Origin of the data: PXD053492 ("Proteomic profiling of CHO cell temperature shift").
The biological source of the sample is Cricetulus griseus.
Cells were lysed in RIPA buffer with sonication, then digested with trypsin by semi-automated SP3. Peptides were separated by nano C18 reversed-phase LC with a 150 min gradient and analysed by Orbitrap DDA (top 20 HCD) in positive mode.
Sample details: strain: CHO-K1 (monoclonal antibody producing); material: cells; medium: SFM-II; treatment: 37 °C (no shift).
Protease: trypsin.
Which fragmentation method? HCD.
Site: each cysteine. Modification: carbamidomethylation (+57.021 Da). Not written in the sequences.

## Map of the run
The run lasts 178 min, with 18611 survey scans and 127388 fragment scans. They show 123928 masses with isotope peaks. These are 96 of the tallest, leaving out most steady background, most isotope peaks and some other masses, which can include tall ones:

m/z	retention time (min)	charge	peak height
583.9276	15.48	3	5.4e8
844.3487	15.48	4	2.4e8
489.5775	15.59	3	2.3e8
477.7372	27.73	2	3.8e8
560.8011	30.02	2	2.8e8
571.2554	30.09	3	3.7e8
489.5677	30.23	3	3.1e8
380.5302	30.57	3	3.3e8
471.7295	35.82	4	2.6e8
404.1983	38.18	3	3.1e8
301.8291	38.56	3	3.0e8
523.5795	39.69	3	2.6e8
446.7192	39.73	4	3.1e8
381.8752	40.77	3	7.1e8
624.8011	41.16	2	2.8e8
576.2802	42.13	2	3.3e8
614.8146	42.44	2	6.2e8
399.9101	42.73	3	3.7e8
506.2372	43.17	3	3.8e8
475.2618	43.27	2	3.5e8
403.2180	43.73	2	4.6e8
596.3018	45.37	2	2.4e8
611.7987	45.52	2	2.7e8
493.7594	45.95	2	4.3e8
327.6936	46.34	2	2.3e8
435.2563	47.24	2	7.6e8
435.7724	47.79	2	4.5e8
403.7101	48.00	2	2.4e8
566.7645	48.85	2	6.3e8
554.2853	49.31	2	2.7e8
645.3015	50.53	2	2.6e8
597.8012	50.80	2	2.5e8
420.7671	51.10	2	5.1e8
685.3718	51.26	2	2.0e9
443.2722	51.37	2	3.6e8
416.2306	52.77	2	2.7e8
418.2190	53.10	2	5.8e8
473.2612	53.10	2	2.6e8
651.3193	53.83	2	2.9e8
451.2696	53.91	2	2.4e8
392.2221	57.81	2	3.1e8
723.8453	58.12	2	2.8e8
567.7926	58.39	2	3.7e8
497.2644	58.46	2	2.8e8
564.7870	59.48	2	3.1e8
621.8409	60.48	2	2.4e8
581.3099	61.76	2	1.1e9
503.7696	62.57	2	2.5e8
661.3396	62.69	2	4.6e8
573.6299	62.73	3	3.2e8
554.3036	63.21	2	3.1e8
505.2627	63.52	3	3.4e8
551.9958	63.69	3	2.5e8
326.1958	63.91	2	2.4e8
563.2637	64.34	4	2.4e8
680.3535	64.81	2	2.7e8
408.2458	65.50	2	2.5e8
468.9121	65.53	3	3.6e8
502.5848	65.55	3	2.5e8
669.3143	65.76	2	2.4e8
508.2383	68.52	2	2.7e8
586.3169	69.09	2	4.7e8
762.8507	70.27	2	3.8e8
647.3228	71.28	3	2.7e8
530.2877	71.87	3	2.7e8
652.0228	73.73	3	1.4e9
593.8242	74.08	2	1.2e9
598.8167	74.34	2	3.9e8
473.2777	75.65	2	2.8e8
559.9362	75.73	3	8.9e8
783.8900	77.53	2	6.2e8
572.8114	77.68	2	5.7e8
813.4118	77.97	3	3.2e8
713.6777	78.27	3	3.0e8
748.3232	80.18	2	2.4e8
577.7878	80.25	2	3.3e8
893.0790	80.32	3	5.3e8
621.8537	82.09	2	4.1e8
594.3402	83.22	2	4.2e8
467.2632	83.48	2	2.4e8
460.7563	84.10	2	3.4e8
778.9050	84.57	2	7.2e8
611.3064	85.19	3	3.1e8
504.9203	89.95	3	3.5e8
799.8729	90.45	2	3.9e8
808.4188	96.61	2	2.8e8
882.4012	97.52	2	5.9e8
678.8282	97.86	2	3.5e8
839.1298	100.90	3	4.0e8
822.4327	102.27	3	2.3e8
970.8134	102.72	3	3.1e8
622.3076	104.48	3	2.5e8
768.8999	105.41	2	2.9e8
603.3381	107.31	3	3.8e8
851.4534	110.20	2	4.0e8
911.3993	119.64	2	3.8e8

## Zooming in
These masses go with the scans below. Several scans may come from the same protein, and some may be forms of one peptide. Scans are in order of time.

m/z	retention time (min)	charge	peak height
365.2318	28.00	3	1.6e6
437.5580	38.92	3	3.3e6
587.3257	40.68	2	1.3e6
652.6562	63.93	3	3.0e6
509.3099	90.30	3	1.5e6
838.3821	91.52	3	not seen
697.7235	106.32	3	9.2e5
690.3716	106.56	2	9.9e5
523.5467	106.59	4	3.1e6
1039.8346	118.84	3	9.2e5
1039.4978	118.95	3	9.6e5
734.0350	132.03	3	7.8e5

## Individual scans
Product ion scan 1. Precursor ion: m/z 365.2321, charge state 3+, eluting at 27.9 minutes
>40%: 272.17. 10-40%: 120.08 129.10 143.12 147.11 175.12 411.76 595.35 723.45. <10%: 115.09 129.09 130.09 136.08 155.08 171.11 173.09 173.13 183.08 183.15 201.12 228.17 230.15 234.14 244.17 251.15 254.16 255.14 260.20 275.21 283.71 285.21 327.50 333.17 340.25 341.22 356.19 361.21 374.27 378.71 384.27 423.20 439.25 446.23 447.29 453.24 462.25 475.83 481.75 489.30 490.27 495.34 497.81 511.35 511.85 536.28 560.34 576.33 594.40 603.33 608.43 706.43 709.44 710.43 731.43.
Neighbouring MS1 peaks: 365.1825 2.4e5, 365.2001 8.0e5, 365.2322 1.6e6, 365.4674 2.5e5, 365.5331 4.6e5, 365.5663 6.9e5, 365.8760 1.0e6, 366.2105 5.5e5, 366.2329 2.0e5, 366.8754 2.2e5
Annotated peaks:
m/z 272.17: y2
m/z 175.12: y1
m/z 595.35: y5-18
m/z 411.76: b7^2
m/z 497.81: y8^2
m/z 255.14: y2-17
m/z 594.40: b5
m/z 384.27: b3
m/z 254.16: y2-18
m/z 439.25: int(PLLD)
m/z 489.30: y8-17^2
m/z 710.43: y6
m/z 495.34: int(KRPL)
m/z 228.17: b2
Potential peptides: {"VKRPLLDPR": 0.99}
Another precursor seems to contribute: HLDGIADVKK (3+, m/z 365.87): y1 147.11, b2 251.15, y2 275.21, y3 374.27, b4 423.20, b5 536.28, y5 560.34

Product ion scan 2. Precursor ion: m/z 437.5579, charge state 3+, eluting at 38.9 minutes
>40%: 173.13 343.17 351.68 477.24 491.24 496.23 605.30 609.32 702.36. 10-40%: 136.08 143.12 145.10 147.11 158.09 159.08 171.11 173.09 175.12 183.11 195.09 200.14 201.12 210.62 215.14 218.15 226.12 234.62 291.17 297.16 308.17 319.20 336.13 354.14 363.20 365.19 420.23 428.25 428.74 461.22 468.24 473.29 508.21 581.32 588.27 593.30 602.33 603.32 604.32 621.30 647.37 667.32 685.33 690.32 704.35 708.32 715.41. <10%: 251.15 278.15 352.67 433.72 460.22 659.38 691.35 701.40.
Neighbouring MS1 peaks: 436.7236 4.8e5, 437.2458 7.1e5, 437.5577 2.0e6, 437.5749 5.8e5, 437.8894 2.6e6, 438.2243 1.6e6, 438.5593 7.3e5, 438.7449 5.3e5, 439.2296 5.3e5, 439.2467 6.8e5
Annotated peaks:
m/z 477.24: y4
m/z 702.36: y6
m/z 609.32: b6
m/z 496.23: b5
m/z 351.68: y6^2
m/z 343.17: y6-17^2
m/z 605.30: y5
m/z 588.27: y5-17
m/z 175.12: y1
m/z 581.32: a6
m/z 195.09: b2
m/z 468.24: a5
m/z 226.12: int(PQ)
m/z 143.12: int(LG-28)
m/z 363.20: y3
m/z 171.11: int(LG)
m/z 685.33: y6-17
m/z 365.19: b4
m/z 308.17: b3
m/z 158.09: y1-17
m/z 251.15: int(HL)
m/z 460.22: y4-17
Potential peptides: {"GHLGMLPQNSTR": 0.99}
Another precursor seems to contribute: SEHPGLSIGDTAK (3+, m/z 437.89): y1 147.11, y2 218.15, y3 319.20, b3 354.14, y5 491.24, b5 508.21, b6 621.30

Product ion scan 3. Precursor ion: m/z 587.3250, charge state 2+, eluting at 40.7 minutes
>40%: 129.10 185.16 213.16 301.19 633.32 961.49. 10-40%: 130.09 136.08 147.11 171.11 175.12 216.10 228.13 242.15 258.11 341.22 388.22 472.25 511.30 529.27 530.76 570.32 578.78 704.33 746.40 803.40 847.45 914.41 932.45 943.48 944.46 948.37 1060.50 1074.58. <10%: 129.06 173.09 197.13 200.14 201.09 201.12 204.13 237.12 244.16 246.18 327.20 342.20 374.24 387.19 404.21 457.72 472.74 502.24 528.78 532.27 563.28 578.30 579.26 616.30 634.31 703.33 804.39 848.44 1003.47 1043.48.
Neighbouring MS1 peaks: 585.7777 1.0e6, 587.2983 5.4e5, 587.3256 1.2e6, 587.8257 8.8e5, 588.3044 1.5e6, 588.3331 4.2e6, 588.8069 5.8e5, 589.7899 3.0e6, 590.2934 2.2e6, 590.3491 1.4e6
Annotated peaks:
m/z 185.16: a2
m/z 961.49: y8
m/z 633.32: y5
m/z 129.10: y1-18
m/z 213.16: b2
m/z 147.11: y1
m/z 847.45: y7
m/z 746.40: y6
m/z 944.46: y8-17
m/z 130.09: y1-17
m/z 472.25: y8-18^2
m/z 943.48: y8-18
m/z 258.11: int(QE)
m/z 228.13: int(LN)
m/z 1074.58: y9
m/z 216.10: int(NT)
m/z 529.27: y9-17^2
m/z 532.27: y4
m/z 327.20: b3
m/z 200.14: int(LN-28)
m/z 404.21: y3
m/z 472.74: y8-17^2
m/z 387.19: y3-17
Potential peptides: {"VLNTLTQQEK": 0.99}

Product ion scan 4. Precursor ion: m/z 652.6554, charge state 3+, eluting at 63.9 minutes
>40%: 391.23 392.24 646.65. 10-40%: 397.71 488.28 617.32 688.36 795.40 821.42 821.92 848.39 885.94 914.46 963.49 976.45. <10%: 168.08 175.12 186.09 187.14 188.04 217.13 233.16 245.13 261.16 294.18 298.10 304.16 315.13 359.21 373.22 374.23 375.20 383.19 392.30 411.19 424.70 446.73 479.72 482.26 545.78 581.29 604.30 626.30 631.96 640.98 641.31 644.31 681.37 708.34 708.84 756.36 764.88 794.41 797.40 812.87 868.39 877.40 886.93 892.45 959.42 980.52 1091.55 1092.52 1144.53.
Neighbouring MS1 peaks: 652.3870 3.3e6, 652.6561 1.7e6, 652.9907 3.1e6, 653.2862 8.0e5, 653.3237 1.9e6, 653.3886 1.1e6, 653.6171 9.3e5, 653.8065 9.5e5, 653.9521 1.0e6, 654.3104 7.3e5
Annotated peaks:
m/z 646.65: prec-18^3
m/z 848.39: y7
m/z 688.36: y6
m/z 617.32: y5
m/z 963.49: b9-17
m/z 795.40: b7-17
m/z 488.28: y4
m/z 397.71: b7-18^2
m/z 914.46: y16^2
m/z 976.45: y8
m/z 821.92: y14^2 13C
m/z 885.94: y15^2
m/z 821.42: y14^2
m/z 764.88: y13^2
m/z 375.20: y3
m/z 959.42: y8-17
m/z 1091.55: b10-17
m/z 175.12: y1
m/z 708.84: y12^2 13C
m/z 708.34: y12^2
m/z 1144.53: y10
m/z 446.73: b8-17^2
m/z 186.09: b2
m/z 980.52: b9
m/z 411.19: b4-17
m/z 304.16: y2
m/z 545.78: b10-18^2
m/z 298.10: b3-17
m/z 892.45: b8-17
m/z 424.70: y7^2
m/z 794.41: b7-18
m/z 315.13: b3
m/z 479.72: y8-18^2
m/z 756.36: y13-17^2
m/z 168.08: b2-18
Potential peptides: {"QGELLRDPAQCAEIAER": 0.99}

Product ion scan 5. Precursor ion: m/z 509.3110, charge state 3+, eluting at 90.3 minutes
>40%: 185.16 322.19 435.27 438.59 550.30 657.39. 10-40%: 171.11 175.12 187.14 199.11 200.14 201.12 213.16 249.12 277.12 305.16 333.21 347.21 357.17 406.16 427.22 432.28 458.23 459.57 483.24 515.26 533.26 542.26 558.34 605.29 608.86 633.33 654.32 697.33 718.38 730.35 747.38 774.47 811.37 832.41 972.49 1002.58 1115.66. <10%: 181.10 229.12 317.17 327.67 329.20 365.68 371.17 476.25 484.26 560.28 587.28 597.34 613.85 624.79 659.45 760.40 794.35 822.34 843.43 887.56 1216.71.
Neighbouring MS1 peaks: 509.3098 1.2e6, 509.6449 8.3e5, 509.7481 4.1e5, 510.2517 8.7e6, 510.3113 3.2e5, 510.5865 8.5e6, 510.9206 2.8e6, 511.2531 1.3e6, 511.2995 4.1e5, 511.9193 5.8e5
Annotated peaks:
m/z 185.16: a2
m/z 657.39: y12^2
m/z 438.59: y12^3
m/z 435.27: y8-18^2
m/z 608.86: y11^2
m/z 213.16: b2
m/z 558.34: y10^2
m/z 1115.66: y10
m/z 427.22: int(PTLD)
m/z 1002.58: y9
m/z 432.28: y4
m/z 774.47: y7
m/z 333.21: y3
m/z 659.45: y6
m/z 887.56: y8
m/z 1216.71: y11
Potential peptides: {"LVPTLDLDKVVSVK": 0.99}
Another precursor seems to contribute: AKFEELNM[Oxidation]DLFR (3+, m/z 510.25): y1 175.12, b2 200.14, y2 322.19, b3 347.21, b4 476.25, y4 550.30, y5 697.33, b6 718.38, y6 811.37, b7 832.41

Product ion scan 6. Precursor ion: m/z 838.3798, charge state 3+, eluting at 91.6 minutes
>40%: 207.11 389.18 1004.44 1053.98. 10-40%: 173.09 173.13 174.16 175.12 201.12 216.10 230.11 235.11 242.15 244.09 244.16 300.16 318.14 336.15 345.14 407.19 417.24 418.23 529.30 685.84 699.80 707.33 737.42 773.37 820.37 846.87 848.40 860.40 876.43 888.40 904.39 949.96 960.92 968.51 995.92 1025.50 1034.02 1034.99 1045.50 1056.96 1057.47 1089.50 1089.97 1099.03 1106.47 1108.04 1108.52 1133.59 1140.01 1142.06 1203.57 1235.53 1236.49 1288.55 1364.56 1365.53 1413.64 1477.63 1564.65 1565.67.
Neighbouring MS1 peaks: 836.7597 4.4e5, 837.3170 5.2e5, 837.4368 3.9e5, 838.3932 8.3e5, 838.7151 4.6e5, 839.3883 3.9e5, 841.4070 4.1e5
Annotated peaks:
m/z 1004.44: y17^2
m/z 207.11: a2
m/z 1053.98: y18^2
m/z 389.18: b4-18
m/z 1140.01: y20^2
m/z 904.39: y15^2
m/z 318.14: b3-18
m/z 235.11: b2
m/z 960.92: y16^2
m/z 1089.50: y19^2
m/z 1235.53: y10
m/z 1364.56: y11
m/z 1106.47: y9
m/z 336.15: b3
m/z 773.37: y6
m/z 1477.63: y12
m/z 846.87: y14^2
m/z 995.92: y17-17^2
m/z 529.30: y4
m/z 407.19: b4
m/z 201.12: int(SI)
m/z 173.13: int(SI-28)
m/z 1564.65: y13
m/z 173.09: int(TA)
m/z 888.40: y7
m/z 244.09: int(DQ)
m/z 216.10: int(QS)
Potential peptides: {"SFTAVSIDQSLEESMDEDRPEK": 0.99}

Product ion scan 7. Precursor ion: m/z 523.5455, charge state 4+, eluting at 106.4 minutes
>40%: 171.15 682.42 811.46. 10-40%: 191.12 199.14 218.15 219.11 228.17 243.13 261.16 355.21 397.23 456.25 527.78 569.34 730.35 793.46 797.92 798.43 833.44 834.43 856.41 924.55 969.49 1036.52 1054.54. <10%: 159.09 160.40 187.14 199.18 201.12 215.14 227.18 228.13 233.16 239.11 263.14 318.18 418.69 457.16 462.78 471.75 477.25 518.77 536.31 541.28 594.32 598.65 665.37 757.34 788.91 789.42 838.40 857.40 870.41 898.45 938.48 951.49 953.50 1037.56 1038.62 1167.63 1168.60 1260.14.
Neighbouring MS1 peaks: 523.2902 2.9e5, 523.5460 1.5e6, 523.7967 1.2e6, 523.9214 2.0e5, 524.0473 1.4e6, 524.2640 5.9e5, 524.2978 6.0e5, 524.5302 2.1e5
Annotated peaks:
m/z 171.15: a2
m/z 811.46: y7
m/z 682.42: y6
m/z 199.14: b2
m/z 456.25: y4
m/z 569.34: y5
m/z 924.55: y8
m/z 833.44: y15^2
m/z 355.21: y3
m/z 797.92: y14^2
m/z 1054.54: b10
m/z 243.13: int(IE)
m/z 228.17: int(VK)
m/z 397.23: y7-18^2
m/z 793.46: y7-18
m/z 527.78: b10^2
m/z 218.15: y2
m/z 1036.52: b10-18
m/z 215.14: int(TL)
m/z 199.18: int(LI-28)
m/z 1167.63: b11
m/z 187.14: int(TL-28)
m/z 598.65: y16^3
m/z 953.50: b9
m/z 518.77: b10-18^2
m/z 239.11: int(TH)
m/z 462.78: y8^2
m/z 789.42: y14-17^2
m/z 788.91: y14-18^2
m/z 227.18: int(LI)
m/z 477.25: b9^2
m/z 201.12: y2-17
Potential peptides: {"VVVKAPDEDTLIELLTHAK": 0.99}

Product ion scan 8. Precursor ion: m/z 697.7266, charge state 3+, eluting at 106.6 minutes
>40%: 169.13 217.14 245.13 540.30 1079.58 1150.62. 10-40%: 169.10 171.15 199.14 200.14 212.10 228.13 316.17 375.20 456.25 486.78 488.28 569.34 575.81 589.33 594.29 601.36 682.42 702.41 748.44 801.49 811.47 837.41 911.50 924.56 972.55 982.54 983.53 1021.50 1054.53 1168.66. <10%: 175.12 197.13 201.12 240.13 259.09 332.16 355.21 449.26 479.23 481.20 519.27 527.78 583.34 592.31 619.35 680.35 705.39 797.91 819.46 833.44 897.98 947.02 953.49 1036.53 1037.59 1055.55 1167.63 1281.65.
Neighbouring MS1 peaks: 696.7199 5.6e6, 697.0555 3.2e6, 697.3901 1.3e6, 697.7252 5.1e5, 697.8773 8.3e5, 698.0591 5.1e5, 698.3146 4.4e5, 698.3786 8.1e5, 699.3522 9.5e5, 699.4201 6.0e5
The same neutral mass as scan 7, at another charge and at about the same time. Shared peaks include that scan's y3, y4, y5, y6, y7, y8, y14^2 and y15^2.
Annotated peaks:
m/z 811.47: y7
m/z 575.81: b11-17^2
m/z 924.56: y8
m/z 171.15: a2
m/z 199.14: b2
m/z 200.14: y2-18
m/z 1054.53: b10
m/z 682.42: y6
m/z 569.34: y5
m/z 456.25: y4
m/z 1036.53: b10-18
m/z 1167.63: b11
m/z 705.39: b13^2
m/z 527.78: b10^2
m/z 201.12: y2-17
m/z 953.49: b9
m/z 797.91: y14^2
m/z 833.44: y15^2
m/z 947.02: y17^2
m/z 355.21: y3
Potential peptides: {"VVVKAPDEDTLIELLTHAK": 0.99}

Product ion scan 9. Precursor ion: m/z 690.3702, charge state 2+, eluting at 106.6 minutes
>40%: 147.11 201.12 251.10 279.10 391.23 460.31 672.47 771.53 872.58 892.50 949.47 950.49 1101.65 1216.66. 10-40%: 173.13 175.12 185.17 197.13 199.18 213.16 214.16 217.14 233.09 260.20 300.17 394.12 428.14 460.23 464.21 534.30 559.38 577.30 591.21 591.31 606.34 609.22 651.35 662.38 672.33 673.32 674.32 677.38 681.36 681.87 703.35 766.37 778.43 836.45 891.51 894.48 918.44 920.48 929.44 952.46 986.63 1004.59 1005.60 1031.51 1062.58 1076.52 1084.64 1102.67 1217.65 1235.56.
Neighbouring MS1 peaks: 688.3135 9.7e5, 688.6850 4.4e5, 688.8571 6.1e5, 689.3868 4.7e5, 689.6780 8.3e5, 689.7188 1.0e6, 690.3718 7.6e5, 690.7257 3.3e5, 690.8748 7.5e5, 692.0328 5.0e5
Annotated peaks:
m/z 672.47: y6
m/z 771.53: y7
m/z 279.10: b2
m/z 460.31: y4
m/z 251.10: a2
m/z 1101.65: y10
m/z 1216.66: y11
m/z 872.58: y8
m/z 147.11: y1
m/z 559.38: y5
m/z 394.12: b3
m/z 986.63: y9
m/z 260.20: y2
m/z 1084.64: y10-17
m/z 609.22: b5
m/z 591.21: b5-18
m/z 681.87: prec-17^2
m/z 681.36: prec-18^2
Potential peptides: {"YDDNTVLVSLLK": 0.99}

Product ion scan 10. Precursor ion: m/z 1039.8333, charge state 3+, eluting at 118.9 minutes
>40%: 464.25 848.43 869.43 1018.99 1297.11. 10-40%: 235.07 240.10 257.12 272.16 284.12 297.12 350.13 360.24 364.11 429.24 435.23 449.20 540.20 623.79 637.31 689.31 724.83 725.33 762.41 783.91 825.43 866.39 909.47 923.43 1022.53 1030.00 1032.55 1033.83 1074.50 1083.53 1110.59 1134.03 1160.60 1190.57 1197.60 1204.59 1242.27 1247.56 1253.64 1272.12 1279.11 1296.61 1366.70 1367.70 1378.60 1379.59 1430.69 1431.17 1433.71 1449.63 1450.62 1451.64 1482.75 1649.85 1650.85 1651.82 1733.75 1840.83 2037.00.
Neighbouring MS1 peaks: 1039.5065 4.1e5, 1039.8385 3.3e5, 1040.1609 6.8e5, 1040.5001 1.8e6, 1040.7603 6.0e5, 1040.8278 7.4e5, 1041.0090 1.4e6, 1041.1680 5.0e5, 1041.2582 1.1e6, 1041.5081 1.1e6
Annotated peaks:
m/z 464.25: y4
m/z 1650.85: y16 13C
m/z 1253.64: y12
m/z 909.47: y8
m/z 1449.63: b14-17
m/z 725.33: b14-18^2 13C
m/z 1649.85: y16
m/z 540.20: b6-17
m/z 284.12: int(PAD)
m/z 762.41: y7
m/z 435.23: int(SSLF)
m/z 240.10: b2-17
m/z 257.12: b2
m/z 297.12: b3-17
m/z 637.31: int(PSHLMA)
m/z 623.79: b12-18^2
m/z 1247.56: b12-17
m/z 825.43: y16^2
m/z 689.31: b13-18^2
m/z 724.83: b14-18^2
m/z 866.39: b17-18^2
Potential peptides: {"QQGAGDLCPSHLMAPADLGSSLFANIPGYK picked at isotope +2": 0.30, "Q[Deamidated]QGAGDLCPSHLMAPADLGSSLFANIPGYK picked at isotope +1": 0.20, "QQ[Deamidated]GAGDLCPSHLMAPADLGSSLFANIPGYK picked at isotope +1": 0.05}
The extra dalton could be deamidation or an isotope peak.

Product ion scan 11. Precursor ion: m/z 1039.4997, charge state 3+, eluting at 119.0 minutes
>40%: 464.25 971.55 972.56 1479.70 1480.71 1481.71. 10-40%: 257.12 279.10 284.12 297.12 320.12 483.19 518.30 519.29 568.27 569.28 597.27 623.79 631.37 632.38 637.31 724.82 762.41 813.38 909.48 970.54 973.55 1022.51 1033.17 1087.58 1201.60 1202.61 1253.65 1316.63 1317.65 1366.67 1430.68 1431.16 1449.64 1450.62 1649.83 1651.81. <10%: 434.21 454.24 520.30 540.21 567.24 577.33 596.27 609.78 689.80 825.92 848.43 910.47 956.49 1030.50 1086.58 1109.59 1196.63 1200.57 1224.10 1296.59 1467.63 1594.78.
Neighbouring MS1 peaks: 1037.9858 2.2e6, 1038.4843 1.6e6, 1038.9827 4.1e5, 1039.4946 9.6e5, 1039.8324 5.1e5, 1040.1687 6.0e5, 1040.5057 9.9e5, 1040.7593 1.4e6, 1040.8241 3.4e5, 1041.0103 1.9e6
Annotated peaks:
m/z 464.25: y4
m/z 1649.83: y16
m/z 1253.65: y12
m/z 909.48: y8
m/z 1449.64: b14-18
m/z 284.12: int(PAD)
m/z 297.12: b3-18
m/z 762.41: y7
m/z 637.31: int(PSHLMA)
m/z 257.12: int(QGA)
m/z 1196.63: y11
m/z 1467.63: b14
m/z 540.21: b6-18
m/z 689.80: b13-18^2
m/z 577.33: y5
m/z 1109.59: y10
Potential peptides: {"Q[Deamidated]QGAGDLCPSHLMAPADLGSSLFANIPGYK": 0.40, "QQGAGDLCPSHLMAPADLGSSLFANIPGYK picked at isotope +1": 0.35, "QQ[Deamidated]GAGDLCPSHLMAPADLGSSLFANIPGYK": 0.10}
The extra dalton could be deamidation or an isotope peak.

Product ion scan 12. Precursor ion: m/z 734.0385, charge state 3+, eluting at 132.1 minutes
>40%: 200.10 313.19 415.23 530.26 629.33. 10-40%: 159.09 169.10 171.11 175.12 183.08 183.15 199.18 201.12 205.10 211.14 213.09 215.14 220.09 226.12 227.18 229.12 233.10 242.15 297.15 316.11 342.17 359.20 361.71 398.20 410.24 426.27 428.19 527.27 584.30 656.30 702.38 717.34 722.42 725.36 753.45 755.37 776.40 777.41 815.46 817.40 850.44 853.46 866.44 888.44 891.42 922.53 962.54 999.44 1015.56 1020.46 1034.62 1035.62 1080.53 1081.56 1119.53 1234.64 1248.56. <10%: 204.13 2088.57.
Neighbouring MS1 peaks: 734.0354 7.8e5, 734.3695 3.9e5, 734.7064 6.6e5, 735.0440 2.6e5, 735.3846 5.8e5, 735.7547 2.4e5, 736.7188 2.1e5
Annotated peaks:
m/z 415.23: y4
m/z 313.19: b3
m/z 200.10: b2
m/z 530.26: y5
m/z 629.33: y6
m/z 891.42: y8
m/z 1020.46: y9
m/z 656.30: int(PQAMVE)
m/z 226.12: int(PQ)
m/z 297.15: int(PQA)
m/z 776.40: y7
m/z 722.42: b7
m/z 229.12: int(VE)
m/z 426.27: b4
m/z 428.19: int(PQAM)
m/z 853.46: b8
m/z 1248.56: y11
m/z 183.08: b2-17
m/z 1119.53: y10
m/z 213.09: int(DP)
m/z 1081.56: b10
m/z 199.18: int(LL-28)
m/z 398.20: y4-17
m/z 201.12: int(VE-28)
m/z 211.14: int(LP)
m/z 227.18: int(LL)
m/z 242.15: int(QL)
m/z 183.15: int(LP-28)
m/z 204.13: y2
Potential peptides: {"AQLLPQAMVEVEDFVDPNGK": 0.99}

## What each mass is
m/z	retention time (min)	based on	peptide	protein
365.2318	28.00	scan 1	VKRPLLDPR	Nudcd1
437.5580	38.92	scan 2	GHLGMLPQNSTR	Ptrh2
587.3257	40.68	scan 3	VLNTLTQQEK	GBF1
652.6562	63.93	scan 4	QGELLRDPAQCAEIAER	Nudcd1
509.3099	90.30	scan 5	LVPTLDLDKVVSVK	Ubiquitin-like modifier-activating enzyme ATG7 (A0A8C2MDS4)
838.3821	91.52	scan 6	SFTAVSIDQSLEESMDEDRPEK	Nudcd1
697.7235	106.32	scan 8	VVVKAPDEDTLIELLTHAK	Ptrh2
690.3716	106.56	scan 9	YDDNTVLVSLLK	Ubiquitin-like modifier-activating enzyme ATG7 (A0A8C2MDS4)
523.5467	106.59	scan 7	VVVKAPDEDTLIELLTHAK	Ptrh2
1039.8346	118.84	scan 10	QQGAGDLCPSHLMAPADLGSSLFANIPGYK picked at isotope +2 (only a guess)	Ubiquitin-like modifier-activating enzyme ATG7 (A0A8C2MDS4), if the peptide is right
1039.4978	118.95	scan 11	Q[Deamidated]QGAGDLCPSHLMAPADLGSSLFANIPGYK (uncertain)	Ubiquitin-like modifier-activating enzyme ATG7 (A0A8C2MDS4)
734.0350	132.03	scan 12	AQLLPQAMVEVEDFVDPNGK	GBF1

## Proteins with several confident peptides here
- Scans 1, 4 and 6: 3 peptides of NudC domain-containing protein 1 (Nudcd1, A0A9J7GJA2). These scans cover residues 10-18, 249-270 and 365-381 of its 582 residues.
- Scans 2, 7 and 8: 2 peptides of Peptidyl-tRNA hydrolase 2, mitochondrial (Ptrh2, A0A9J7GBP1). These scans cover residues 88-99 and 171-189 of its 234 residues.
- Scans 3 and 12: 2 peptides of Golgi-specific brefeldin A-resistance guanine nucleotide exchange factor 1 (GBF1, Q9R1D7). These scans cover residues 594-603 and 1038-1057 of its 1856 residues.
- Scans 5, 9 and 11: 3 peptides of Ubiquitin-like modifier-activating enzyme ATG7 (LOC100754902, A0A8C2MDS4). These scans cover residues 240-251, 381-394 and 554-583 of its 739 residues. Scan 10 may belong here too.